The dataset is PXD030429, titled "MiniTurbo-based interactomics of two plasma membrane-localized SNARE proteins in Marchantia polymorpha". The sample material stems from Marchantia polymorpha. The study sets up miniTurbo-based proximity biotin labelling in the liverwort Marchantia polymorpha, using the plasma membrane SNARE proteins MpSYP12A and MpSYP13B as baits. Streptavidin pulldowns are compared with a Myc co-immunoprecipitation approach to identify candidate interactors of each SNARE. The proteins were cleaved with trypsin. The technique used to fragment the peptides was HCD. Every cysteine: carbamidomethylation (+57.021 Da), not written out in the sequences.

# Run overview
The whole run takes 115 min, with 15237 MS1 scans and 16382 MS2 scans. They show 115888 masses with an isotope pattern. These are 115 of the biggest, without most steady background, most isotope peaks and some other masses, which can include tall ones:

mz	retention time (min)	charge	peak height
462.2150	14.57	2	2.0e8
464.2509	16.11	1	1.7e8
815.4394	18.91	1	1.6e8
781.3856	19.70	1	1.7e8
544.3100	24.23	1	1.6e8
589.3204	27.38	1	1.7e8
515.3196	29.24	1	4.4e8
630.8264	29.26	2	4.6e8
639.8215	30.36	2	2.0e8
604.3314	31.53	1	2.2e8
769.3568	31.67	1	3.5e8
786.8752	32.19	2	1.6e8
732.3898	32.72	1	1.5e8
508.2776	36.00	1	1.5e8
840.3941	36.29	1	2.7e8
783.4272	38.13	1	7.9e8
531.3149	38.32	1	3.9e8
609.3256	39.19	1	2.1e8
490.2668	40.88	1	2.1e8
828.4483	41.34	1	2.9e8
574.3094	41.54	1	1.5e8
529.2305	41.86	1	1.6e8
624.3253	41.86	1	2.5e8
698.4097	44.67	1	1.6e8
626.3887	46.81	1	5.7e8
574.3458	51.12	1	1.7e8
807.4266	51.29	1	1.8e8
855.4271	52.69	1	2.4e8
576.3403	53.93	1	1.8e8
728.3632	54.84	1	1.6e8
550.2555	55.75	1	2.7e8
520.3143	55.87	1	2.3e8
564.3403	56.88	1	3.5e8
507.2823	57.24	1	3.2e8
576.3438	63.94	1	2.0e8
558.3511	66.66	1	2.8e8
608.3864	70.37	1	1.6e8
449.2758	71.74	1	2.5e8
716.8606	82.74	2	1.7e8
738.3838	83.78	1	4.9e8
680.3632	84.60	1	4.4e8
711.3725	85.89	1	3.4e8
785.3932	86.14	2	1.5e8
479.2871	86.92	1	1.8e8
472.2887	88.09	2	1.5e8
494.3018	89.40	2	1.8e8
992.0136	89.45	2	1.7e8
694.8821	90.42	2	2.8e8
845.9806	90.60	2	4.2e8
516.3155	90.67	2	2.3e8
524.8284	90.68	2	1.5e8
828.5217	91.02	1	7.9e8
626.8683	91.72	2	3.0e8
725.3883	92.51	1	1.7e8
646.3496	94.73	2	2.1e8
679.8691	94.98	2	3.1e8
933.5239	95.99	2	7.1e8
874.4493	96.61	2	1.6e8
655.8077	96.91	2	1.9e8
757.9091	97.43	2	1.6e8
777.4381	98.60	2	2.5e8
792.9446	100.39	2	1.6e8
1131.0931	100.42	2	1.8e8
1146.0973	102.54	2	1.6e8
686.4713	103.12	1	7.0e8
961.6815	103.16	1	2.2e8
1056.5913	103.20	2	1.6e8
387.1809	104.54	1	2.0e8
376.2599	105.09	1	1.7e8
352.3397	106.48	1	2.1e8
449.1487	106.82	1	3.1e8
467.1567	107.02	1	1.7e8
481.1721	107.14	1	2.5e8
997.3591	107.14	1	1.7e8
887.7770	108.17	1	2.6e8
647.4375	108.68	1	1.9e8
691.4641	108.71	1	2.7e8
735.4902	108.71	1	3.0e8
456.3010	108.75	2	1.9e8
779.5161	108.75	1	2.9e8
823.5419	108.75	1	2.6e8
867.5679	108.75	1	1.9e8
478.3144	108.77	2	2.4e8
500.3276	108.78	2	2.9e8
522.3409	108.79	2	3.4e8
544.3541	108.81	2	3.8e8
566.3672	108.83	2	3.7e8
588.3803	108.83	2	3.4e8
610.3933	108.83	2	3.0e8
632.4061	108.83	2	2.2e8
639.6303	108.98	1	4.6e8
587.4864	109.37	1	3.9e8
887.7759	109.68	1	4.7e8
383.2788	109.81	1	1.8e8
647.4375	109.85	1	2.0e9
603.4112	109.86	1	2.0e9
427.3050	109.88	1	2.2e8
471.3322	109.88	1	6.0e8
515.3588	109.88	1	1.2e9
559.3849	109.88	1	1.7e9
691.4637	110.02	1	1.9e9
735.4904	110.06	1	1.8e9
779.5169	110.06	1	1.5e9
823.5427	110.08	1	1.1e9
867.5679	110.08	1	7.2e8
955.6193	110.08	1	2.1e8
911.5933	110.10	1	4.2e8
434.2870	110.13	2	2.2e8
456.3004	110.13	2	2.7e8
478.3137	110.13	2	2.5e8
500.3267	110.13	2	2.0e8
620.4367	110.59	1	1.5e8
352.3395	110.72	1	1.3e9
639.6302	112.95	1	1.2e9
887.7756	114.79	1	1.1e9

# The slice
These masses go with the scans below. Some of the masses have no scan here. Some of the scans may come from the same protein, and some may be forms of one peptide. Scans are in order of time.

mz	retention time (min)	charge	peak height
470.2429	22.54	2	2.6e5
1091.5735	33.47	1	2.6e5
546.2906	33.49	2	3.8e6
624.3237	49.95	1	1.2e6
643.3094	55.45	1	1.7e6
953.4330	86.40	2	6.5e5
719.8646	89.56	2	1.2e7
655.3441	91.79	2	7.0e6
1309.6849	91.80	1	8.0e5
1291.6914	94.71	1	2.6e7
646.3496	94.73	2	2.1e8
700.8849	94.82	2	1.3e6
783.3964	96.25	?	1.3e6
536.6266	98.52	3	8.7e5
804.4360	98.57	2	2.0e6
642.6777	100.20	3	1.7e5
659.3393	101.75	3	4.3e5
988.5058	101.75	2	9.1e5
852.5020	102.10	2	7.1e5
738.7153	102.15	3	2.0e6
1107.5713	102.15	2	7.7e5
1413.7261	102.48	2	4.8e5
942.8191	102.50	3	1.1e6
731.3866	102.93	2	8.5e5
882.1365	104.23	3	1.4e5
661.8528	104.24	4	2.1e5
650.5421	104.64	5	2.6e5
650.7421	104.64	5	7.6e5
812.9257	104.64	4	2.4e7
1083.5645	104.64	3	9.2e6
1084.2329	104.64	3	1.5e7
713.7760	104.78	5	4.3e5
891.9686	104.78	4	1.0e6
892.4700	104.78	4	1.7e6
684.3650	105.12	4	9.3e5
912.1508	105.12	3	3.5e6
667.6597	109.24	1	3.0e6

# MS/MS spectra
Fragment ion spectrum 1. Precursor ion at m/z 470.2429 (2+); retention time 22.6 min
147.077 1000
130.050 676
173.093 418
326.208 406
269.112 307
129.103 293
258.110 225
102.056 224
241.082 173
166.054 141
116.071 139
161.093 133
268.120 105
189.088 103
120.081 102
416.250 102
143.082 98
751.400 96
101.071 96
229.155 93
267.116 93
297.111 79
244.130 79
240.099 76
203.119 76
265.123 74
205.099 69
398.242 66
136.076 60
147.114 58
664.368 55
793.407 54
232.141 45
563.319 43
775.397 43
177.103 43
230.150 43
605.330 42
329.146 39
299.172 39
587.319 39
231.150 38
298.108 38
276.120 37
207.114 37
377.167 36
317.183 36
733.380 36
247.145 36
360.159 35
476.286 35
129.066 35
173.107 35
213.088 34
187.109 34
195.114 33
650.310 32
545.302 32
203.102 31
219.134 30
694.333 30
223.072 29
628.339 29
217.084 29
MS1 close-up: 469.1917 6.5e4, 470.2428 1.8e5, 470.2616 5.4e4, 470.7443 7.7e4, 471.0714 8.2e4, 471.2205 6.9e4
Top candidate: STKVFTEQ
Chance of being right: 99%
Could also be: none close
From: ATP synthase subunit alpha, chloroplastic (atpA, P06283)
Ion assignments: [(147.077, "y1"), (276.120, "y2"), (377.167, "y3"), (751.400, "y6"), (189.088, "b2"), (317.183, "b3"), (416.250, "b4"), (563.319, "b5"), (664.368, "b6"), (793.407, "b7"), (129.066, "y1-H2O"), (130.050, "y1-NH3"), (258.110, "y2-H2O"), (299.172, "b3-H2O"), (398.242, "b4-H2O"), (775.397, "b7-H2O"), (161.093, "a2"), (230.150, "internal TK"), (247.145, "internal VF"), (476.286, "internal TKVF"), (101.071, "imm. Q"), (102.056, "imm. E"), (120.081, "imm. F")]

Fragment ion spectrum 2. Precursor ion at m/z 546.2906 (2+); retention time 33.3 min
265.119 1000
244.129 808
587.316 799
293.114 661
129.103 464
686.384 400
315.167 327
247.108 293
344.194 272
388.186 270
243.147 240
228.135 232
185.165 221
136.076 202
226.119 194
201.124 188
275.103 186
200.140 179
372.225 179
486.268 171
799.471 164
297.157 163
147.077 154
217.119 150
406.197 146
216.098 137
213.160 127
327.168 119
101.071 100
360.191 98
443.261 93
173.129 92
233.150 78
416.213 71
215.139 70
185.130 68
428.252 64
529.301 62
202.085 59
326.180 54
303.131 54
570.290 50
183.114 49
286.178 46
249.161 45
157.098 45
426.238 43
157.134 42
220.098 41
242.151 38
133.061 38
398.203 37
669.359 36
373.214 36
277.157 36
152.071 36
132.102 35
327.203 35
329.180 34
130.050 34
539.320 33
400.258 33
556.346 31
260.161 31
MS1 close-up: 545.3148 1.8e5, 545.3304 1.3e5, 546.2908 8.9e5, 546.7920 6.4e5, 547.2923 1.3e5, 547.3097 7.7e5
Top candidate: EYLVTNKPQ
Chance of being right: 99%
Could also be: none close
From: ATP synthase subunit alpha, chloroplastic (atpA, P06283)
Ion assignments: [(147.077, "y1"), (244.129, "y2"), (372.225, "y3"), (486.268, "y4"), (587.316, "y5"), (686.384, "y6"), (799.471, "y7"), (293.114, "b2"), (406.197, "b3"), (130.050, "y1-NH3"), (226.119, "y2-H2O"), (570.290, "y5-NH3"), (669.359, "y6-NH3"), (275.103, "b2-H2O"), (388.186, "b3-H2O"), (416.213, "b7-NH3++"), (265.119, "a2"), (173.129, "internal VT-CO"), (183.114, "internal VT-H2O"), (185.165, "internal LV-CO"), (201.124, "internal VT"), (213.160, "internal LV"), (216.098, "internal TN"), (243.147, "internal NK"), (249.161, "internal YL-CO"), (277.157, "internal YL"), (297.157, "internal VTN-H2O"), (315.167, "internal VTN"), (326.180, "internal TNK-H2O"), (344.194, "internal TNK"), (428.252, "internal LVTN"), (443.261, "internal VTNK"), (101.071, "imm. Q"), (136.076, "imm. Y")]

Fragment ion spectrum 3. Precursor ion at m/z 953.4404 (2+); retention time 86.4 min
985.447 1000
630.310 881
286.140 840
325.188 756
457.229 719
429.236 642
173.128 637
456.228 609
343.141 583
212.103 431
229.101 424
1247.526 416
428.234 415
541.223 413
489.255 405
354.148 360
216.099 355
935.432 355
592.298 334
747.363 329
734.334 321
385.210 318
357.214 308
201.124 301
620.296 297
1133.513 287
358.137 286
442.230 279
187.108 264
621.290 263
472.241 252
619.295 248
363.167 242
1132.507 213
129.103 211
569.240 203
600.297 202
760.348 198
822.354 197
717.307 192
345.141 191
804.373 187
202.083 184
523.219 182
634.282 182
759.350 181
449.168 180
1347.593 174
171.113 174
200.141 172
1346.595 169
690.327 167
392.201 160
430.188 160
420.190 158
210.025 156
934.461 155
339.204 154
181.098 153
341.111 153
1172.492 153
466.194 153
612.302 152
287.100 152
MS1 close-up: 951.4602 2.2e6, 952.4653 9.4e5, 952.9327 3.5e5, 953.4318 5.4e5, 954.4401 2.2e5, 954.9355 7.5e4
Top candidate: SIDNGAVDFPEEPDEAAK picked at isotope +2
Chance of being right: 85%
Could also be: none close
From: Phospholipase D (Mp_3g10710, A0AAF6AZG3)
Ion assignments: [(630.310, "y6"), (759.350, "y7"), (985.447, "y9"), (1132.507, "y10"), (1247.526, "y11"), (1346.595, "y12"), (201.124, "b2"), (430.188, "b4"), (129.103, "y1-H2O"), (612.302, "y6-H2O"), (541.223, "b6-NH3"), (173.128, "a2"), (286.140, "internal AVD"), (287.100, "internal DNG"), (760.348, "y7 13C"), (1133.513, "y10 13C"), (1347.593, "y12 13C")]

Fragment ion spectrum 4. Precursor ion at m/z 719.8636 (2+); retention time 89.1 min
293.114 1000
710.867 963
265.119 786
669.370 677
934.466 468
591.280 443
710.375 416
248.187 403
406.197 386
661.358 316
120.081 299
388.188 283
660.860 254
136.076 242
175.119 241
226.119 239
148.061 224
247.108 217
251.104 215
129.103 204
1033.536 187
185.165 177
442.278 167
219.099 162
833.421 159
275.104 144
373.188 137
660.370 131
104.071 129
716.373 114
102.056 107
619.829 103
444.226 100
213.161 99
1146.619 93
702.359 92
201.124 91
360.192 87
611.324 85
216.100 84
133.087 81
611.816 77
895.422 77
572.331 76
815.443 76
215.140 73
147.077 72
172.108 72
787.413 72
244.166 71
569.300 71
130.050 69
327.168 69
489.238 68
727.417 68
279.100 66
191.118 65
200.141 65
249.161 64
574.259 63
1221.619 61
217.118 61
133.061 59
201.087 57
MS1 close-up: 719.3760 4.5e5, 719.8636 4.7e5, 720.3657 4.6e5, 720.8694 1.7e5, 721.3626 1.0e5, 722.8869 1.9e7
Against scan 2, this peptide measures about 347.15 Da heavier. Shared peaks include scan 2's b2 and b3. Moved by the same mass: scan 2's y2 to 591.280 (y5 here), y4 to 833.421 (y7 here), y5 to 934.466 (y8 here), y6 to 1033.536 (y9 here), y7 to 1146.619 (y10 here).
Top candidate: EYLVTNKPQFAE
Chance of being right: 99%
Could also be: none close
From: ATP synthase subunit alpha, chloroplastic (atpA, P06283)
Ion assignments: [(148.061, "y1"), (219.099, "y2"), (591.280, "y5"), (360.192, "y6++"), (833.421, "y7"), (934.466, "y8"), (1033.536, "y9"), (1146.619, "y10"), (293.114, "b2"), (406.197, "b3"), (130.050, "y1-H2O"), (201.087, "y2-H2O"), (574.259, "y5-NH3"), (275.104, "b2-H2O"), (388.188, "b3-H2O"), (102.056, "a1"), (265.119, "a2"), (710.867, "parent-H2O++"), (185.165, "internal LV-CO"), (201.124, "internal VT"), (213.161, "internal LV"), (216.100, "internal TN"), (226.119, "internal PQ"), (373.188, "internal PQF"), (444.226, "internal PQFA"), (120.081, "imm. F"), (136.076, "imm. Y")]

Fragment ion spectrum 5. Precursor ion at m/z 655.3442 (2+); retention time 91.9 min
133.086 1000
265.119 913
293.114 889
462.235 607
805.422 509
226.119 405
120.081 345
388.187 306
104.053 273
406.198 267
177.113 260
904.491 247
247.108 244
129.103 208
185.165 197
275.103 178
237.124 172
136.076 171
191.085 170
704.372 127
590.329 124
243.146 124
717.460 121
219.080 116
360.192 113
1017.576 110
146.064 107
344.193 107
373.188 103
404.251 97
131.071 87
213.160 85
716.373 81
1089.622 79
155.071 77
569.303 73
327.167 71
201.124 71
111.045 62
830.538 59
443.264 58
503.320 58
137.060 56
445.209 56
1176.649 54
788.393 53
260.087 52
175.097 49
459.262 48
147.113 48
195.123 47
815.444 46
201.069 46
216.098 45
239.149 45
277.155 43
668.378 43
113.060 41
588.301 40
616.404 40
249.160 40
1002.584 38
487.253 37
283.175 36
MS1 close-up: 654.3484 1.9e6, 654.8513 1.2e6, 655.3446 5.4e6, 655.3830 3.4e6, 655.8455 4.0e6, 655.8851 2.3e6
Relative to scan 4, the neutral mass is about 129.04 Da lighter. The peaks in common include scan 4's b2 and b3. Moved by the same mass: that scan's y5 to 462.235 (y4 here), y7 to 704.372 (y6 here), y8 to 805.422 (y7 here), y9 to 904.491 (y8 here), y10 to 1017.576 (y9 here).
Top candidate: EYLVTNKPQFA
Chance of being right: 99%
Could also be: none close
From: ATP synthase subunit alpha, chloroplastic (atpA, P06283)
Ion assignments: [(237.124, "y2"), (462.235, "y4"), (590.329, "y5"), (704.372, "y6"), (805.422, "y7"), (904.491, "y8"), (1017.576, "y9"), (293.114, "b2"), (406.198, "b3"), (445.209, "y4-NH3"), (788.393, "y7-NH3"), (275.103, "b2-H2O"), (388.187, "b3-H2O"), (487.253, "b4-H2O"), (588.301, "b5-H2O"), (265.119, "a2"), (185.165, "internal LV-CO"), (201.124, "internal VT"), (213.160, "internal LV"), (216.098, "internal TN"), (226.119, "internal PQ"), (243.146, "internal NK"), (249.160, "internal YL-CO"), (277.155, "internal YL"), (344.193, "internal TNK"), (373.188, "internal PQF"), (443.264, "internal VTNK"), (120.081, "imm. F"), (136.076, "imm. Y")]

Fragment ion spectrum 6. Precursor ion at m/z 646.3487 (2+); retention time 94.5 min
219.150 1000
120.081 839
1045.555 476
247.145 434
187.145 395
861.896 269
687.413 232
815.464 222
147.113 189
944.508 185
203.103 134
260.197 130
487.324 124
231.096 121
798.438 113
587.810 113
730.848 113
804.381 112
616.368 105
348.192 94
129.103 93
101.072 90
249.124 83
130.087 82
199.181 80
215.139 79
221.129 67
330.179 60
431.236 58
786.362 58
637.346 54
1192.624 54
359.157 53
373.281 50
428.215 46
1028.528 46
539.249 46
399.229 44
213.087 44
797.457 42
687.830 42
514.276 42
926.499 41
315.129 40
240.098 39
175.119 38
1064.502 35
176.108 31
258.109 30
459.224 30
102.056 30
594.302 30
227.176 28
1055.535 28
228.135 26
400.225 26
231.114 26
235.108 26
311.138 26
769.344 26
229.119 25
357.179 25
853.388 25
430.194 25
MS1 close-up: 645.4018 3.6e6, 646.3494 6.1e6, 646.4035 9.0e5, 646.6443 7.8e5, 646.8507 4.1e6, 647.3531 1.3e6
Top candidate: VFTEQAENLLK
Chance of being right: 99%
Could also be: none close
From: ATP synthase subunit alpha, chloroplastic (atpA, P06283)
Ion assignments: [(147.113, "y1"), (260.197, "y2"), (373.281, "y3"), (487.324, "y4"), (616.368, "y5"), (815.464, "y7"), (944.508, "y8"), (1045.555, "y9"), (1192.624, "y10"), (247.145, "b2"), (348.192, "b3"), (129.103, "y1-H2O"), (130.087, "y1-NH3"), (797.457, "y7-H2O"), (798.438, "y7-NH3"), (399.229, "y7-H2O++"), (926.499, "y8-H2O"), (1028.528, "y9-NH3"), (514.276, "y9-H2O++"), (587.810, "y10-H2O++"), (330.179, "b3-H2O"), (459.224, "b4-H2O"), (219.150, "a2"), (637.346, "parent-H2O++"), (199.181, "internal LL-CO"), (203.103, "internal TE-CO"), (213.087, "internal TE-H2O"), (221.129, "internal FT-CO"), (227.176, "internal LL"), (228.135, "internal NL"), (231.096, "internal TE"), (231.114, "internal FT-H2O"), (240.098, "internal EQ-H2O"), (249.124, "internal FT"), (258.109, "internal EQ"), (315.129, "internal AEN"), (357.179, "internal ENL"), (359.157, "internal TEQ"), (428.215, "internal AENL"), (430.194, "internal TEQA"), (101.072, "imm. Q"), (102.056, "imm. E"), (120.081, "imm. F")]

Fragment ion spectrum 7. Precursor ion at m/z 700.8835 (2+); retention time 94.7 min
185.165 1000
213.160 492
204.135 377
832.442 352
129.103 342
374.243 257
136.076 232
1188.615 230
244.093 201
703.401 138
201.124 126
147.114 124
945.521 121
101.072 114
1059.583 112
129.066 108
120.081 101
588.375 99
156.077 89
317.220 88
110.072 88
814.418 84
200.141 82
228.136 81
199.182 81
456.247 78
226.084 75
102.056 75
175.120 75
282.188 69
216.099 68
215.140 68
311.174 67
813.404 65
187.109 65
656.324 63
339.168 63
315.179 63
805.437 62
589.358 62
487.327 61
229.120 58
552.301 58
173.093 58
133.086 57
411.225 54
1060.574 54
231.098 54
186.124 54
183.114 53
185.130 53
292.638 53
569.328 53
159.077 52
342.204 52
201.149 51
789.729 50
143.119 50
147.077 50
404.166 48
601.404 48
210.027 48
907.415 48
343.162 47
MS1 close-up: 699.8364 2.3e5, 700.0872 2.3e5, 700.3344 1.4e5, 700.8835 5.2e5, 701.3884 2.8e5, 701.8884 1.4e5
Top candidate: LVENIEDTIGIGK
Chance of being right: 99%
Could also be: none close
From: Phospholipase D (Mp_3g10710, A0AAF6AZG3)
Ion assignments: [(147.114, "y1"), (204.135, "y2"), (317.220, "y3"), (374.243, "y4"), (487.327, "y5"), (588.375, "y6"), (703.401, "y7"), (832.442, "y8"), (945.521, "y9"), (1059.583, "y10"), (1188.615, "y11"), (213.160, "b2"), (342.204, "b3"), (456.247, "b4"), (569.328, "b5"), (813.404, "b7"), (129.103, "y1-H2O"), (186.124, "y2-H2O"), (187.109, "y2-NH3"), (552.301, "b5-NH3"), (185.165, "a2"), (200.141, "internal NI-CO"), (201.124, "internal VE-CO"), (215.140, "internal TI"), (216.099, "internal EN-CO"), (226.084, "internal EN-H2O"), (228.136, "internal NI"), (229.120, "internal VE"), (244.093, "internal EN"), (343.162, "internal VEN"), (102.056, "imm. E")]

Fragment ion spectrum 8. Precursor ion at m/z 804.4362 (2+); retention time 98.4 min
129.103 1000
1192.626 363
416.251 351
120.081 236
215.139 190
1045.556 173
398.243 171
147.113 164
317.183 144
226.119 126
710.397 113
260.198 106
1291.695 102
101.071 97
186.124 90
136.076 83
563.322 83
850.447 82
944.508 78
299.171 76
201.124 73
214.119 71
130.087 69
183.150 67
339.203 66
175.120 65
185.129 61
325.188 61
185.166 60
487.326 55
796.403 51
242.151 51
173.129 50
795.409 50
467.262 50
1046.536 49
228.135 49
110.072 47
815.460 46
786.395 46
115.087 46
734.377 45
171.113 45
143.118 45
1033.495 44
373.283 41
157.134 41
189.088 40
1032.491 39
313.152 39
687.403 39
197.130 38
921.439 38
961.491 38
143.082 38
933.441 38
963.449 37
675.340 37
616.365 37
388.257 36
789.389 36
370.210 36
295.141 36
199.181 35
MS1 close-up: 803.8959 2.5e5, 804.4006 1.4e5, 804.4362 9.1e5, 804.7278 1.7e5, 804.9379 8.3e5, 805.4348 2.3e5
Relative to scan 6, this peptide measures about 316.17 Da heavier. The peaks in common include that scan's y2, y3, y4, y5, y7, y8, y9 and y10. Moved by the same mass: scan 6's b2 to 563.322 (b5 here).
Top candidate: STKVFTEQAENLLK
Chance of being right: 99%
Could also be: none close
From: ATP synthase subunit alpha, chloroplastic (atpA, P06283)
Ion assignments: [(147.113, "y1"), (260.198, "y2"), (373.283, "y3"), (487.326, "y4"), (616.365, "y5"), (687.403, "y6"), (815.460, "y7"), (944.508, "y8"), (1045.556, "y9"), (1192.626, "y10"), (1291.695, "y11"), (710.397, "y12++"), (189.088, "b2"), (317.183, "b3"), (416.251, "b4"), (563.322, "b5"), (129.103, "y1-H2O"), (130.087, "y1-NH3"), (299.171, "b3-H2O"), (398.243, "b4-H2O"), (388.257, "a4"), (228.135, "internal NL"), (101.071, "imm. Q"), (120.081, "imm. F")]

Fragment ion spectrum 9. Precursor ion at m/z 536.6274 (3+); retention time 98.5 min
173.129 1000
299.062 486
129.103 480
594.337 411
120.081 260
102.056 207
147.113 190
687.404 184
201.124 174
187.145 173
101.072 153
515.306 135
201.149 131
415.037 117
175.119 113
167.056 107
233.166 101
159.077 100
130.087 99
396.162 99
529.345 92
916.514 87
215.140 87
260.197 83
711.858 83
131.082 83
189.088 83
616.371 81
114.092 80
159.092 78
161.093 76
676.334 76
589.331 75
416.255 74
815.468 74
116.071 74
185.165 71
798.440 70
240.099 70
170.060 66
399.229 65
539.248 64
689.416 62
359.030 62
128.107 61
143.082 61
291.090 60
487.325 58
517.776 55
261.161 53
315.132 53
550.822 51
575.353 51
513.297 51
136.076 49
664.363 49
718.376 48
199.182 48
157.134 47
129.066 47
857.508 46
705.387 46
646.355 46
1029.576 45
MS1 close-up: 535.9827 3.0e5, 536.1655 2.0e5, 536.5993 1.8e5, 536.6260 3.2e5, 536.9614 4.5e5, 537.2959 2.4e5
The same neutral mass as scan 8, at another charge and at about the same time. Recurring here: that scan's b2, b4, y1, y2, y4, y5, y6 and y7.
Top candidate: STKVFTEQAENLLK
Chance of being right: 99%
Could also be: none close
From: ATP synthase subunit alpha, chloroplastic (atpA, P06283)
Ion assignments: [(147.113, "y1"), (260.197, "y2"), (187.145, "y3++"), (487.325, "y4"), (616.371, "y5"), (687.404, "y6"), (815.468, "y7"), (646.355, "y11++"), (189.088, "b2"), (159.092, "b3++"), (416.255, "b4"), (664.363, "b6"), (129.103, "y1-H2O"), (130.087, "y1-NH3"), (798.440, "y7-NH3"), (399.229, "b4-NH3"), (161.093, "a2"), (315.132, "internal AEN"), (101.072, "imm. Q"), (102.056, "imm. E"), (120.081, "imm. F")]

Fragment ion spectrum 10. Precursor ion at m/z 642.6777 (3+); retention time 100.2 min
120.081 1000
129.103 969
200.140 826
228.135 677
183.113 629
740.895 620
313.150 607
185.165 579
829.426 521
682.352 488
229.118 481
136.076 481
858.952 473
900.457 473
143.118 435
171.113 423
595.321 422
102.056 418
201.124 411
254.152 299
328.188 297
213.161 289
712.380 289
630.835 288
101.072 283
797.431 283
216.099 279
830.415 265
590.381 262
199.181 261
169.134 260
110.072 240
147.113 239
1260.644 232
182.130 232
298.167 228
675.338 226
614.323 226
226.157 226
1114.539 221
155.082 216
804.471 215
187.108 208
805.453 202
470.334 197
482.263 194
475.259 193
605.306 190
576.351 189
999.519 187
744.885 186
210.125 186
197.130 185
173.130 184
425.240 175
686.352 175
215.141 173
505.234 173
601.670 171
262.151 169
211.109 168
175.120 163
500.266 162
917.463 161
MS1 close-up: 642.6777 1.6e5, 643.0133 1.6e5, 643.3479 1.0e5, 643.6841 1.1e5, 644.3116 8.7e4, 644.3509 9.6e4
Top candidate: AVGLPEDTILLEAVQDSR
Chance of being right: 99%
Could also be: none close
From: SURF1-like protein (AXG93_400s1050, A0A176WP36)
Ion assignments: [(175.120, "y1"), (262.151, "y2"), (505.234, "y4"), (675.338, "y6"), (917.463, "y8"), (744.885, "y13++"), (171.113, "b2"), (228.135, "b3"), (682.352, "b7"), (900.457, "y8-NH3"), (614.323, "y11-NH3++"), (210.125, "b3-H2O"), (143.118, "a2"), (200.140, "a3"), (101.072, "imm. Q"), (102.056, "imm. E")]

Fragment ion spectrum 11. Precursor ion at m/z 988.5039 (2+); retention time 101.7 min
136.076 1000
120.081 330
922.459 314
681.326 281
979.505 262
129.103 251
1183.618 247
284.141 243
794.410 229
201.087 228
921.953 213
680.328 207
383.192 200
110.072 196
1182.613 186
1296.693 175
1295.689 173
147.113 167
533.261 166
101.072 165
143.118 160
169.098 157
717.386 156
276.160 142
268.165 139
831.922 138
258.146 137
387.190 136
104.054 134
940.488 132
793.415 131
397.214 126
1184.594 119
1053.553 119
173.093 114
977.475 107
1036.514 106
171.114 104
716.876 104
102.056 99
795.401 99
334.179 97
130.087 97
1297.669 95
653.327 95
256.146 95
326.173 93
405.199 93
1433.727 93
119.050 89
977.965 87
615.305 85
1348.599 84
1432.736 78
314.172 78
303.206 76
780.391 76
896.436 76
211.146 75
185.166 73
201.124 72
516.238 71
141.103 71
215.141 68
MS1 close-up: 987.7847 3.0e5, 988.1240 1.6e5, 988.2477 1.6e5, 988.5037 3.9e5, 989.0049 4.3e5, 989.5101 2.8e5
Top candidate: EAITEHIELFLFQEEK
Chance of being right: 99%
Could also be: none close
From: ATP synthase subunit alpha, chloroplastic (atpA, P06283)
Ion assignments: [(147.113, "y1"), (276.160, "y2"), (405.199, "y3"), (533.261, "y4"), (680.328, "y5"), (793.415, "y6"), (940.488, "y7"), (1053.553, "y8"), (1182.613, "y9"), (1295.689, "y10"), (1432.736, "y11"), (716.876, "y11++"), (831.922, "y13++"), (201.087, "b2"), (314.172, "b3"), (681.326, "b6"), (794.410, "b7"), (1036.514, "b9"), (1183.618, "b10"), (1296.693, "b11"), (129.103, "y1-H2O"), (130.087, "y1-NH3"), (258.146, "y2-H2O"), (387.190, "y3-H2O"), (516.238, "y4-NH3"), (922.459, "y7-H2O"), (397.214, "b4-H2O"), (102.056, "a1"), (173.093, "a2"), (653.327, "a6"), (979.505, "parent-H2O++"), (215.141, "internal IT"), (101.072, "imm. Q"), (110.072, "imm. H"), (120.081, "imm. F")]

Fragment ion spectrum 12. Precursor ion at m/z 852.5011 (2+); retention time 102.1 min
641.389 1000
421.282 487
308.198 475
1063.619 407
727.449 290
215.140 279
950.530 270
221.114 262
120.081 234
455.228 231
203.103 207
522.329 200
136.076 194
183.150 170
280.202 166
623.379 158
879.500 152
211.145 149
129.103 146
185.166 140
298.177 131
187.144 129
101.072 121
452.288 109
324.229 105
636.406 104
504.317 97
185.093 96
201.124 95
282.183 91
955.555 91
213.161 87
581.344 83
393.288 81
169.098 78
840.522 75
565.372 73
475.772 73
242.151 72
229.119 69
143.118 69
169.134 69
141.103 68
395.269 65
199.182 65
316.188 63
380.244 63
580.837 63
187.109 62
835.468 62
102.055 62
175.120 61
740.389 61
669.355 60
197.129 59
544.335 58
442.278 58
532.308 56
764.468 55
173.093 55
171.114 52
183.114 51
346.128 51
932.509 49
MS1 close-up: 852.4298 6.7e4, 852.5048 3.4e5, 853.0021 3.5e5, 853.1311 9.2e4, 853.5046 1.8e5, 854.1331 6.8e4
Top candidate: APILGALQDALPPILTT
Chance of being right: 98%
Could also be: none close
From: Phospholipase D (Mp_3g10710, A0AAF6AZG3)
Ion assignments: [(221.114, "y2"), (544.335, "y5"), (641.389, "y6"), (169.098, "b2"), (282.183, "b3"), (395.269, "b4"), (452.288, "b5"), (636.406, "b7"), (764.468, "b8"), (879.500, "b9"), (950.530, "b10"), (1063.619, "b11"), (102.055, "y1-H2O"), (203.103, "y2-H2O"), (316.188, "y3-H2O"), (623.379, "y6-H2O"), (141.103, "a2"), (242.151, "internal LGA"), (308.198, "internal LPP"), (324.229, "internal PIL"), (421.282, "internal LPPI"), (522.329, "internal PPILT"), (565.372, "internal PILGAL"), (101.072, "imm. Q")]

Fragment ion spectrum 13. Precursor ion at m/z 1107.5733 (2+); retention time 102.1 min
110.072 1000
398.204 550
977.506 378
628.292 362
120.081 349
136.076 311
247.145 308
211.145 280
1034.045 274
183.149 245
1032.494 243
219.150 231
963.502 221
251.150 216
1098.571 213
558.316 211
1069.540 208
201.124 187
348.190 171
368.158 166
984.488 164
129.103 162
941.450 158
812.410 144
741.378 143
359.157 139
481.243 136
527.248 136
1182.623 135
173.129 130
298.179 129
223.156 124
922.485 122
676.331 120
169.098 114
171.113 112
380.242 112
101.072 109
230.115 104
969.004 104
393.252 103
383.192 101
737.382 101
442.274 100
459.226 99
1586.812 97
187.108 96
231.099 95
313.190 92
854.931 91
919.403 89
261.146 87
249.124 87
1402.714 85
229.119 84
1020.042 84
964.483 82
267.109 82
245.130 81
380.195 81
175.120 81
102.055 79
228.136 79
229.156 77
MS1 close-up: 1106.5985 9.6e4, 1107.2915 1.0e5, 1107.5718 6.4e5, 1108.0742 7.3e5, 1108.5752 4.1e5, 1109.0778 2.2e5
Compared with scan 6, this peptide measures about 922.45 Da heavier. The peaks in common include scan 6's b2 and b3. Shifted by that mass: that scan's y1 to 1069.540 (y9 here), y2 to 1182.623 (y10 here).
Top candidate: VFTEQAENLLKEAITEHIE
Chance of being right: 99%
Could also be: none close
From: ATP synthase subunit alpha, chloroplastic (atpA, P06283)
Ion assignments: [(261.146, "y2"), (398.204, "y3"), (527.248, "y4"), (628.292, "y5"), (741.378, "y6"), (812.410, "y7"), (941.450, "y8"), (1069.540, "y9"), (1182.623, "y10"), (984.488, "y17++"), (247.145, "b2"), (348.190, "b3"), (676.331, "b6"), (919.403, "b8"), (1032.494, "b9"), (1402.714, "b12"), (737.382, "b13++"), (1586.812, "b14"), (977.506, "b17++"), (1034.045, "b18++"), (380.195, "y3-H2O"), (459.226, "b4-H2O"), (969.004, "b17-NH3++"), (219.150, "a2"), (1098.571, "parent-H2O++"), (223.156, "internal HI-CO"), (231.099, "internal TE"), (249.124, "internal FT"), (251.150, "internal HI"), (267.109, "internal EH"), (359.157, "internal TEQ"), (368.158, "internal TEH"), (481.243, "internal ITEH"), (101.072, "imm. Q"), (102.055, "imm. E"), (110.072, "imm. H"), (120.081, "imm. F")]

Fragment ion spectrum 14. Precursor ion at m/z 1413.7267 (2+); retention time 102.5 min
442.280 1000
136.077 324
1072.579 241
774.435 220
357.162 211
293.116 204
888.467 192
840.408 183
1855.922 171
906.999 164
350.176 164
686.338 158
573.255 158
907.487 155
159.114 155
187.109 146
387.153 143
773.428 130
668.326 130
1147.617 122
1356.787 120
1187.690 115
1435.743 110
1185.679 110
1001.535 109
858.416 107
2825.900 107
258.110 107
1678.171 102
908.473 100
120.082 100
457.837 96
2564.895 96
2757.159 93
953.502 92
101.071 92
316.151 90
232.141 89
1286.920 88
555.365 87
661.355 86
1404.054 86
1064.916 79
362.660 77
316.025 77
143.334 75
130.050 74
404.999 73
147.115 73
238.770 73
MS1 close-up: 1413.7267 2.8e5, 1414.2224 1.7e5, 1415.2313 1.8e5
Top candidate: SVEEQIATIYTGVNGYLDVLETGQVK
Chance of being right: 90%
Could also be: none close
From: ATP synthase subunit alpha, chloroplastic (atpA, P06283)
Ion assignments: [(147.115, "y1"), (661.355, "y6"), (774.435, "y7"), (1435.743, "y13"), (1855.922, "y17"), (187.109, "b2"), (316.151, "b3"), (573.255, "b5"), (686.338, "b6"), (858.416, "b8"), (668.326, "b6-H2O"), (840.408, "b8-H2O"), (953.502, "b9-H2O"), (159.114, "a2"), (387.153, "internal EEQ"), (101.071, "imm. Q"), (136.077, "imm. Y")]

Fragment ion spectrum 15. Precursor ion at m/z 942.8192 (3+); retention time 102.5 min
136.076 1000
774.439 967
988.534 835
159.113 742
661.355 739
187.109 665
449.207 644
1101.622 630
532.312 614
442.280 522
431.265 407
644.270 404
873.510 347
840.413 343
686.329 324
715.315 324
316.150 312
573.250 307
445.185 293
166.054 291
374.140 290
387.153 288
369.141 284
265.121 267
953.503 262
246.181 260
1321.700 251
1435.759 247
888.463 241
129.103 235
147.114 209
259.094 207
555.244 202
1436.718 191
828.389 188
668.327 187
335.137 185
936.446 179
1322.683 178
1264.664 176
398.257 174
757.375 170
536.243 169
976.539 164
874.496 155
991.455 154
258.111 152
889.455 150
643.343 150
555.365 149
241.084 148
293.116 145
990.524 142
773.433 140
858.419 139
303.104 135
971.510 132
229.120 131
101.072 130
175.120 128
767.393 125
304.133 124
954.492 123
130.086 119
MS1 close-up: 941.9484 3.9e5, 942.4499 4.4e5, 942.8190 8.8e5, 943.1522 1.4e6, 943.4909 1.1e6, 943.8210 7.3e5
The same neutral mass as scan 14, in a different charge state and at about the same time. Shared peaks include scan 14's b3, b5, b6, b8, y1, y6, y7 and y13.
Top candidate: SVEEQIATIYTGVNGYLDVLETGQVK
Chance of being right: 99%
Could also be: none close
From: ATP synthase subunit alpha, chloroplastic (atpA, P06283)
Ion assignments: [(147.114, "y1"), (246.181, "y2"), (431.265, "y4"), (532.312, "y5"), (661.355, "y6"), (774.439, "y7"), (873.510, "y8"), (988.534, "y9"), (1101.622, "y10"), (1264.664, "y11"), (1321.700, "y12"), (1435.759, "y13"), (187.109, "b2"), (316.150, "b3"), (445.185, "b4"), (573.250, "b5"), (686.329, "b6"), (757.375, "b7"), (858.419, "b8"), (971.510, "b9"), (129.103, "y1-H2O"), (130.086, "y1-NH3"), (643.343, "y6-H2O"), (555.244, "b5-H2O"), (668.327, "b6-H2O"), (840.413, "b8-H2O"), (953.503, "b9-H2O"), (954.492, "b9-NH3"), (159.113, "a2"), (229.120, "internal VE"), (241.084, "internal EE-H2O"), (258.111, "internal EQ"), (259.094, "internal EE"), (265.121, "internal YT"), (335.137, "internal NGY"), (369.141, "internal EEQ-H2O"), (387.153, "internal EEQ"), (449.207, "internal GYLD"), (101.072, "imm. Q"), (136.076, "imm. Y")]

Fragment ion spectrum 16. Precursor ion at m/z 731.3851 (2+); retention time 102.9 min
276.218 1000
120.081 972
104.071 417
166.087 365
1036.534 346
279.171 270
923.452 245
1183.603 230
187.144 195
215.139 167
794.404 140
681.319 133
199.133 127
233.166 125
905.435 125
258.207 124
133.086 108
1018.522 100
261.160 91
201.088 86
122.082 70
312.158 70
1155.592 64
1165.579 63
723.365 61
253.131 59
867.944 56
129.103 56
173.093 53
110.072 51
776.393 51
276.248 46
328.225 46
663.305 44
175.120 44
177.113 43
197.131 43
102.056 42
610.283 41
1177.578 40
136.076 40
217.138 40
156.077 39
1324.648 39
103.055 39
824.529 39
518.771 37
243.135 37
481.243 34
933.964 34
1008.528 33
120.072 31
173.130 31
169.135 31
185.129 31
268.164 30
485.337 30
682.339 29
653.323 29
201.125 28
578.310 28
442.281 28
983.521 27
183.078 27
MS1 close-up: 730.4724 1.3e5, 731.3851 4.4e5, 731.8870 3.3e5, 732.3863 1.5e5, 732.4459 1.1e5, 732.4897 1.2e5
Against scan 11, this peptide measures about 514.24 Da lighter. Recurring here: that scan's b2, b6, b7, b9 and b10. Shifted by that mass: scan 11's y5 to 166.087 (y1 here), y6 to 279.171 (y2 here).
Top candidate: EAITEHIELFLF
Chance of being right: 98%
Could also be: none close
From: ATP synthase subunit alpha, chloroplastic (atpA, P06283)
Ion assignments: [(166.087, "y1"), (279.171, "y2"), (201.088, "b2"), (681.319, "b6"), (794.404, "b7"), (923.452, "b8"), (1036.534, "b9"), (518.771, "b9++"), (1183.603, "b10"), (261.160, "y2-H2O"), (183.078, "b2-H2O"), (663.305, "b6-H2O"), (776.393, "b7-H2O"), (905.435, "b8-H2O"), (1018.522, "b9-H2O"), (102.056, "a1"), (173.093, "a2"), (653.323, "a6"), (185.129, "internal AI"), (187.144, "internal IT-CO"), (197.131, "internal IT-H2O"), (215.139, "internal IT"), (243.135, "internal IE"), (481.243, "internal ITEH"), (110.072, "imm. H"), (120.081, "imm. F")]

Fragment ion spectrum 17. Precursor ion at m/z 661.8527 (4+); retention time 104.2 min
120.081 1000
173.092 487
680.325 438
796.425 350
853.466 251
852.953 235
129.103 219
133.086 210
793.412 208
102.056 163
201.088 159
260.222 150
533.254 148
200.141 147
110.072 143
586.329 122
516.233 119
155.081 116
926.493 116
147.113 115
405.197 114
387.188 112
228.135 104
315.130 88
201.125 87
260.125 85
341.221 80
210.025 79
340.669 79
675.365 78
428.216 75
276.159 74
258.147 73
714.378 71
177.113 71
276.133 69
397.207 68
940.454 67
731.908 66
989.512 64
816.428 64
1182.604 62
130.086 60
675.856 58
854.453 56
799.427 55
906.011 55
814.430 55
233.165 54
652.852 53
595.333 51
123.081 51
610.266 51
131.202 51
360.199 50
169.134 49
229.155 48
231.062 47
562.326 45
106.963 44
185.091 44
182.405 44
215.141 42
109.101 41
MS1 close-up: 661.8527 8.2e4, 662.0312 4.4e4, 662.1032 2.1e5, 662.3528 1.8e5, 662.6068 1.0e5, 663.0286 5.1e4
Compared with scan 11, this peptide measures about 668.39 Da heavier. The peaks in common include that scan's y1, y2, y3, y4, y5, y6 and y9.
Top candidate: AENLLKEAITEHIELFLFQEEK
Chance of being right: 99%
Could also be: none close
From: ATP synthase subunit alpha, chloroplastic (atpA, P06283)
Ion assignments: [(147.113, "y1"), (276.159, "y2"), (405.197, "y3"), (533.254, "y4"), (680.325, "y5"), (340.669, "y5++"), (793.412, "y6"), (397.207, "y6++"), (1182.604, "y9"), (201.088, "b2"), (315.130, "b3"), (428.216, "b4"), (675.365, "b12++"), (731.908, "b13++"), (796.425, "b14++"), (852.953, "b15++"), (926.493, "b16++"), (129.103, "y1-H2O"), (130.086, "y1-NH3"), (258.147, "y2-H2O"), (387.188, "y3-H2O"), (516.233, "y4-NH3"), (173.092, "a2"), (200.141, "internal NL-CO"), (215.141, "internal IT"), (228.135, "internal NL"), (276.133, "internal FQ"), (341.221, "internal NLL"), (102.056, "imm. E"), (110.072, "imm. H"), (120.081, "imm. F")]

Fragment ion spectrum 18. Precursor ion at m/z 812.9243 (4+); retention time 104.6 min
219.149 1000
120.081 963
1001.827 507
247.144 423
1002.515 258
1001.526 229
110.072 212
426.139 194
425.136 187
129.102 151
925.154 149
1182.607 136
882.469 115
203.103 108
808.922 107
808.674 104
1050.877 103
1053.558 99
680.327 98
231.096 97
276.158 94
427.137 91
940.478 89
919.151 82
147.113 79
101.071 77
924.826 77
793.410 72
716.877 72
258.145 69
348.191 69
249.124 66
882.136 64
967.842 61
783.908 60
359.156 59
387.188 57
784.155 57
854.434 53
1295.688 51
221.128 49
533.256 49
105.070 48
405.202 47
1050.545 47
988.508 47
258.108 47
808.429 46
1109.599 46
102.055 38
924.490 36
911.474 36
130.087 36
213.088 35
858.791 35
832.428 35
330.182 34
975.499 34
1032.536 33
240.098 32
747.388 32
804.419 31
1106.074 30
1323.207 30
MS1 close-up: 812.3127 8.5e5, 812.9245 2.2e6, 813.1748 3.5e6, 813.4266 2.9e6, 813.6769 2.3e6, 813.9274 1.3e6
Relative to scan 17, this peptide measures about 604.29 Da heavier. Recurring here: scan 17's y1, y2, y3, y4, y5, y6 and y9.
Top candidate: VFTEQAENLLKEAITEHIELFLFQEEK
Chance of being right: 99%
Could also be: none close
From: ATP synthase subunit alpha, chloroplastic (atpA, P06283)
Ion assignments: [(147.113, "y1"), (276.158, "y2"), (405.202, "y3"), (203.103, "y3++"), (533.256, "y4"), (680.327, "y5"), (793.410, "y6"), (940.478, "y7"), (1053.558, "y8"), (1182.607, "y9"), (1295.688, "y10"), (716.877, "y11++"), (988.508, "y16++"), (882.136, "y22+++"), (924.826, "y23+++"), (967.842, "y24+++"), (1001.526, "y25+++"), (1050.545, "y26+++"), (247.144, "b2"), (348.191, "b3"), (129.102, "y1-H2O"), (130.087, "y1-NH3"), (258.145, "y2-H2O"), (387.188, "y3-H2O"), (330.182, "b3-H2O"), (219.149, "a2"), (808.429, "parent-H2O++++"), (808.674, "parent-NH3++++"), (213.088, "internal TE-H2O"), (221.128, "internal FT-CO"), (231.096, "internal TE"), (240.098, "internal EQ-H2O"), (249.124, "internal FT"), (258.108, "internal EQ"), (359.156, "internal TEQ"), (101.071, "imm. Q"), (102.055, "imm. E"), (110.072, "imm. H"), (120.081, "imm. F"), (808.922, "parent-NH3++++ 13C"), (882.469, "y22+++ 13C"), (925.154, "y23+++ 13C"), (1050.877, "y26+++ 13C")]

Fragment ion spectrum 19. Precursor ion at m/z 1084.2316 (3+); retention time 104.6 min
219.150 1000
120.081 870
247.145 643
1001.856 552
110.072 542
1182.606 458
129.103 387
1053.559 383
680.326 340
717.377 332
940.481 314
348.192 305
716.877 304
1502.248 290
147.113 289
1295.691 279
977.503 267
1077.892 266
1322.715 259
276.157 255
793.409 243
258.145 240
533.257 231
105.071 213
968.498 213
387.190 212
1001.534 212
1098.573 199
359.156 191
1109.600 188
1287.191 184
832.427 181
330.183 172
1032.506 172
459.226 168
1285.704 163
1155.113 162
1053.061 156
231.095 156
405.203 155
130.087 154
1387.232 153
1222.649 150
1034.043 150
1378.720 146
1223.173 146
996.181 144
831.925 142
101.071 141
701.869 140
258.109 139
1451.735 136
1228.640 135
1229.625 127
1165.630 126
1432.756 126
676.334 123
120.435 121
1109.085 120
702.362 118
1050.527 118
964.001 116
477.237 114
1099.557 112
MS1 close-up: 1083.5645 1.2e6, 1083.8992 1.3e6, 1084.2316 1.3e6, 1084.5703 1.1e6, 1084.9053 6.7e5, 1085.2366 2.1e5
Top candidate: VFTEQAENLLKEAITEHIELFLFQEEK picked at isotope +2
Chance of being right: 99%
Could also be: none close
From: ATP synthase subunit alpha, chloroplastic (atpA, P06283)
Ion assignments: [(147.113, "y1"), (276.157, "y2"), (405.203, "y3"), (533.257, "y4"), (680.326, "y5"), (793.409, "y6"), (940.481, "y7"), (1053.559, "y8"), (1182.606, "y9"), (1295.691, "y10"), (1432.756, "y11"), (716.877, "y11++"), (831.925, "y13++"), (1109.085, "y18++"), (1165.630, "y19++"), (1222.649, "y20++"), (1287.191, "y21++"), (1322.715, "y22++"), (247.145, "b2"), (348.192, "b3"), (477.237, "b4"), (676.334, "b6"), (1032.506, "b9"), (701.869, "b12++"), (977.503, "b17++"), (1034.043, "b18++"), (1098.573, "b19++"), (1155.113, "b20++"), (1228.640, "b21++"), (129.103, "y1-H2O"), (130.087, "y1-NH3"), (258.145, "y2-H2O"), (387.190, "y3-H2O"), (330.183, "b3-H2O"), (459.226, "b4-H2O"), (968.498, "b17-H2O++"), (219.150, "a2"), (1077.892, "parent-NH3+++"), (258.109, "internal EQ"), (359.156, "internal TEQ"), (101.071, "imm. Q"), (110.072, "imm. H"), (120.081, "imm. F"), (717.377, "y11++ 13C"), (832.427, "y13++ 13C")]

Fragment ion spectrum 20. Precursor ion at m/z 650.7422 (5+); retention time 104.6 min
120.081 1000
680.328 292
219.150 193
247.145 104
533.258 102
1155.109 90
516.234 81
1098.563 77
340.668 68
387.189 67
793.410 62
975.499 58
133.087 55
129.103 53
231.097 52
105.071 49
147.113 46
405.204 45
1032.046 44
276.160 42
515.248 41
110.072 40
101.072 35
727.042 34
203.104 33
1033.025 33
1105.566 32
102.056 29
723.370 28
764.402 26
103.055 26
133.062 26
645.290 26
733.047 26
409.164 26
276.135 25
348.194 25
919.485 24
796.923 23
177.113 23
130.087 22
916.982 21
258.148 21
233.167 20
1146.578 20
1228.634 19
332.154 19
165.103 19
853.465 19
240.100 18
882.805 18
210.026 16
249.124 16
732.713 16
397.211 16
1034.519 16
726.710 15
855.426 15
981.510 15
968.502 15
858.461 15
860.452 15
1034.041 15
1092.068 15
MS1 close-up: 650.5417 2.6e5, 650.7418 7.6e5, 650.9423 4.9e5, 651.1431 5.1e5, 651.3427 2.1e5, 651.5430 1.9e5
Top candidate: VFTEQAENLLKEAITEHIELFLFQEEK picked at isotope +1
Chance of being right: 90%
Could also be: none close
From: ATP synthase subunit alpha, chloroplastic (atpA, P06283)
Ion assignments: [(147.113, "y1"), (276.160, "y2"), (405.204, "y3"), (203.104, "y3++"), (533.258, "y4"), (680.328, "y5"), (340.668, "y5++"), (793.410, "y6"), (397.211, "y6++"), (858.461, "y21+++"), (247.145, "b2"), (348.194, "b3"), (1034.041, "b18++"), (1098.563, "b19++"), (732.713, "b19+++"), (1155.109, "b20++"), (1228.634, "b21++"), (129.103, "y1-H2O"), (130.087, "y1-NH3"), (258.148, "y2-H2O"), (387.189, "y3-H2O"), (515.248, "y4-H2O"), (516.234, "y4-NH3"), (332.154, "y5-NH3++"), (968.502, "b17-H2O++"), (1146.578, "b20-NH3++"), (219.150, "a2"), (231.097, "internal TE"), (249.124, "internal FT"), (276.135, "internal FQ"), (101.072, "imm. Q"), (102.056, "imm. E"), (110.072, "imm. H"), (120.081, "imm. F"), (733.047, "b19+++ 13C")]

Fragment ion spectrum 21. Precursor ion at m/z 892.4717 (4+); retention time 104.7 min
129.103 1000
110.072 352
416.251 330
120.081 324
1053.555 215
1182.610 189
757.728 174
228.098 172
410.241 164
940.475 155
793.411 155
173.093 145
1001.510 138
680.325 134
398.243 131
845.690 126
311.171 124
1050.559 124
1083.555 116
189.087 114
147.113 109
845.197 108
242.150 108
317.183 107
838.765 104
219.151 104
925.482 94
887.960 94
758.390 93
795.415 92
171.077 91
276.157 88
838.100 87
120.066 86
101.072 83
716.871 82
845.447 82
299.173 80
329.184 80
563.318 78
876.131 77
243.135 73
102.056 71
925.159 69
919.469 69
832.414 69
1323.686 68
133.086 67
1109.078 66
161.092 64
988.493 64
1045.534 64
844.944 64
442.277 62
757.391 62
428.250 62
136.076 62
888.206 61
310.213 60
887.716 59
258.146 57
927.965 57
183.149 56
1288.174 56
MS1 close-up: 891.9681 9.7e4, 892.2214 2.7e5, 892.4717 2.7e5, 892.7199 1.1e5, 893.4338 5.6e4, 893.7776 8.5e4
Top candidate: STKVFTEQAENLLKEAITEHIELFLFQEEK picked at isotope +2
Chance of being right: 95%
Could also be: none close
From: ATP synthase subunit alpha, chloroplastic (atpA, P06283)
Ion assignments: [(147.113, "y1"), (276.157, "y2"), (680.325, "y5"), (940.475, "y7"), (1053.555, "y8"), (1182.610, "y9"), (716.871, "y11++"), (988.493, "y16++"), (1109.078, "y18++"), (1001.510, "y25+++"), (1050.559, "y26+++"), (1083.555, "y27+++"), (844.944, "y28++++"), (189.087, "b2"), (317.183, "b3"), (416.251, "b4"), (563.318, "b5"), (793.411, "b7"), (795.415, "b14++"), (757.391, "b20+++"), (838.100, "b22+++"), (129.103, "y1-H2O"), (258.146, "y2-H2O"), (171.077, "b2-H2O"), (299.173, "b3-H2O"), (398.243, "b4-H2O"), (161.092, "a2"), (887.716, "parent-NH3++++"), (243.135, "internal IE"), (311.171, "internal KEA-H2O"), (329.184, "internal KEA"), (101.072, "imm. Q"), (102.056, "imm. E"), (110.072, "imm. H"), (120.081, "imm. F"), (757.728, "b20+++ 13C"), (845.197, "y28++++ 13C"), (845.447, "y28++++ 13C2"), (845.690, "y28++++ 13C3"), (887.960, "parent-NH3++++ 13C"), (888.206, "parent-NH3++++ 13C2")]

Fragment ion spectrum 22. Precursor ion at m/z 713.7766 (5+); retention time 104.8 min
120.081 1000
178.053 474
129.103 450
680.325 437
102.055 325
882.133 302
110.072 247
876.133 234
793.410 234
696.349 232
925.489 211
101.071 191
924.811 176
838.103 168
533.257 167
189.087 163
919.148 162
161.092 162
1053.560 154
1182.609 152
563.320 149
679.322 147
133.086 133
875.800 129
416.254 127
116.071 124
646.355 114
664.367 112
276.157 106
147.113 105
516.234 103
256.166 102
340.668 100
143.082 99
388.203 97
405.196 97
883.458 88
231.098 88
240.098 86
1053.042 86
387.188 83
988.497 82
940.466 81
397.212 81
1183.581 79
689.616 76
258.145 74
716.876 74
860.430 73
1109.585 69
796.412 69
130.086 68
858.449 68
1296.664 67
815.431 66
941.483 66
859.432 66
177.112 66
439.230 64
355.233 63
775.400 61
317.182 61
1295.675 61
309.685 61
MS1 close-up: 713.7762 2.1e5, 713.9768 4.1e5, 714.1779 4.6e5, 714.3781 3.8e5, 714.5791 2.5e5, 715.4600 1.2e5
Compared with scan 18, the neutral mass is about 316.18 Da heavier. The peaks in common include that scan's y5, y7, y8, y9, y10, y11++, y16++ and y22+++. Moved by the same mass: scan 18's b2 to 563.320 (b5 here), b3 to 664.367 (b6 here).
Top candidate: STKVFTEQAENLLKEAITEHIELFLFQEEK
Chance of being right: 99%
Could also be: none close
From: ATP synthase subunit alpha, chloroplastic (atpA, P06283)
Ion assignments: [(147.113, "y1"), (276.157, "y2"), (405.196, "y3"), (533.257, "y4"), (680.325, "y5"), (340.668, "y5++"), (940.466, "y7"), (1053.560, "y8"), (1182.609, "y9"), (1295.675, "y10"), (716.876, "y11++"), (988.497, "y16++"), (815.431, "y20+++"), (858.449, "y21+++"), (882.133, "y22+++"), (189.087, "b2"), (317.182, "b3"), (416.254, "b4"), (563.320, "b5"), (664.367, "b6"), (793.410, "b7"), (397.212, "b7++"), (838.103, "b22+++"), (875.800, "b23+++"), (924.811, "b24+++"), (129.103, "y1-H2O"), (130.086, "y1-NH3"), (258.145, "y2-H2O"), (387.188, "y3-H2O"), (516.234, "y4-NH3"), (646.355, "b6-H2O"), (775.400, "b7-H2O"), (388.203, "b7-H2O++"), (161.092, "a2"), (231.098, "internal TE"), (101.071, "imm. Q"), (102.055, "imm. E"), (110.072, "imm. H"), (120.081, "imm. F"), (876.133, "b23+++ 13C")]

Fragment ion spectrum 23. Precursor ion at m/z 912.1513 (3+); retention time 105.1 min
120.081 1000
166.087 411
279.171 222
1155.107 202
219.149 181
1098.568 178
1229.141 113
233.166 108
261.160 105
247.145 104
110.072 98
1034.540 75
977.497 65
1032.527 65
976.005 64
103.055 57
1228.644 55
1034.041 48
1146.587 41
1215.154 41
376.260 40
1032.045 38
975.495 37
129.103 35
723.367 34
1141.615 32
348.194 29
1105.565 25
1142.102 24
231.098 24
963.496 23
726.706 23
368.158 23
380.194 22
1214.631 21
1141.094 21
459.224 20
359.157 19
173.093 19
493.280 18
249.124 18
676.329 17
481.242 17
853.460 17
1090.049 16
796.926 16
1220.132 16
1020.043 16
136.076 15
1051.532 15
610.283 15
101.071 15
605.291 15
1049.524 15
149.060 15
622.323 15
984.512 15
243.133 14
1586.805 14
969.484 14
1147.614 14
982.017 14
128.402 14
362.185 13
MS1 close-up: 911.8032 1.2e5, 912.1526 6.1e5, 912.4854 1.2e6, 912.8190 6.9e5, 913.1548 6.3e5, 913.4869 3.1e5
Compared with scan 18, the neutral mass is about 514.24 Da lighter. Shared peaks include that scan's b2 and b3. Shifted by that mass: that scan's y5 to 166.087 (y1 here), y6 to 279.171 (y2 here).
Top candidate: VFTEQAENLLKEAITEHIELFLF
Chance of being right: 90%
Could also be: none close
From: ATP synthase subunit alpha, chloroplastic (atpA, P06283)
Ion assignments: [(166.087, "y1"), (279.171, "y2"), (247.145, "b2"), (348.194, "b3"), (605.291, "b5"), (676.329, "b6"), (977.497, "b17++"), (1034.041, "b18++"), (1098.568, "b19++"), (1155.107, "b20++"), (1228.644, "b21++"), (261.160, "y2-H2O"), (459.224, "b4-H2O"), (1090.049, "b19-NH3++"), (1146.587, "b20-NH3++"), (1220.132, "b21-NH3++"), (219.149, "a2"), (231.098, "internal TE"), (243.133, "internal IE"), (249.124, "internal FT"), (359.157, "internal TEQ"), (362.185, "internal EHI-H2O"), (368.158, "internal TEH"), (380.194, "internal EHI"), (481.242, "internal ITEH"), (493.280, "internal HIEL"), (101.071, "imm. Q"), (110.072, "imm. H"), (120.081, "imm. F"), (1034.540, "b18++ 13C"), (1229.141, "b21++ 13C")]

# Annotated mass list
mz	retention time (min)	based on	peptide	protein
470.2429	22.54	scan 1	STKVFTEQ	atpA
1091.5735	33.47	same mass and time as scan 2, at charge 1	EYLVTNKPQ	atpA
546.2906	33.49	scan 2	EYLVTNKPQ	atpA
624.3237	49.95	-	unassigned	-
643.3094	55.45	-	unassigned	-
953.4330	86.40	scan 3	SIDNGAVDFPEEPDEAAK picked at isotope +2	Phospholipase D (A0AAF6AZG3)
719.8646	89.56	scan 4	EYLVTNKPQFAE	atpA
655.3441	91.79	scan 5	EYLVTNKPQFA	atpA
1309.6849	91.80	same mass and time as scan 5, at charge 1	EYLVTNKPQFA	atpA
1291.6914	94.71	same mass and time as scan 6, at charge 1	VFTEQAENLLK	atpA
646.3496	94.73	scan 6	VFTEQAENLLK	atpA
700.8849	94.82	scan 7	LVENIEDTIGIGK	Phospholipase D (A0AAF6AZG3)
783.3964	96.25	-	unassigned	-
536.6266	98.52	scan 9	STKVFTEQAENLLK	atpA
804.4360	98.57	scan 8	STKVFTEQAENLLK	atpA
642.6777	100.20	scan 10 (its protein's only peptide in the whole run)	AVGLPEDTILLEAVQDSR	SURF1-like protein (A0A176WP36) (rests on one peptide)
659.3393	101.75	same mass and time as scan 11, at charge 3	EAITEHIELFLFQEEK	atpA
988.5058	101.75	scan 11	EAITEHIELFLFQEEK	atpA
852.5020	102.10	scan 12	APILGALQDALPPILTT	Phospholipase D (A0AAF6AZG3)
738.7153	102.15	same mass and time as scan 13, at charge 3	VFTEQAENLLKEAITEHIE	atpA
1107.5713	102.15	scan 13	VFTEQAENLLKEAITEHIE	atpA
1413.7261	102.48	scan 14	SVEEQIATIYTGVNGYLDVLETGQVK	atpA
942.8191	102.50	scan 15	SVEEQIATIYTGVNGYLDVLETGQVK	atpA
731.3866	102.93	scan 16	EAITEHIELFLF	atpA
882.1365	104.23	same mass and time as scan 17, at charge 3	AENLLKEAITEHIELFLFQEEK	atpA
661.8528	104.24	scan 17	AENLLKEAITEHIELFLFQEEK	atpA
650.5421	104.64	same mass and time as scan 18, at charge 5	VFTEQAENLLKEAITEHIELFLFQEEK	atpA
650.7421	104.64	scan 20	VFTEQAENLLKEAITEHIELFLFQEEK picked at isotope +1	atpA
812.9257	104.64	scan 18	VFTEQAENLLKEAITEHIELFLFQEEK	atpA
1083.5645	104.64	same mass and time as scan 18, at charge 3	VFTEQAENLLKEAITEHIELFLFQEEK	atpA
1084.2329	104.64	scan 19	VFTEQAENLLKEAITEHIELFLFQEEK picked at isotope +2	atpA
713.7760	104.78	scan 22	STKVFTEQAENLLKEAITEHIELFLFQEEK	atpA
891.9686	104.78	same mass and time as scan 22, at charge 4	STKVFTEQAENLLKEAITEHIELFLFQEEK	atpA
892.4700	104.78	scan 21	STKVFTEQAENLLKEAITEHIELFLFQEEK picked at isotope +2	atpA
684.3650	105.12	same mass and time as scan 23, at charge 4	VFTEQAENLLKEAITEHIELFLF	atpA
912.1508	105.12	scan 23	VFTEQAENLLKEAITEHIELFLF	atpA
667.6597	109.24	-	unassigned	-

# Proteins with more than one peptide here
- Scans 1, 2, 4, 5, 6, 8, 9, 11, 13, 14, 15, 16, 17, 18, 19, 20, 21, 22 and 23: 14 peptides of ATP synthase subunit alpha, chloroplastic (atpA, P06283). These scans cover residues 430-455, 463-474 and 478-507 of its 507 residues.
- Scans 3, 7 and 12: 3 peptides of Phospholipase D (Mp_3g10710, A0AAF6AZG3). These scans cover residues 37-49, 476-493 and 796-812 of its 812 residues.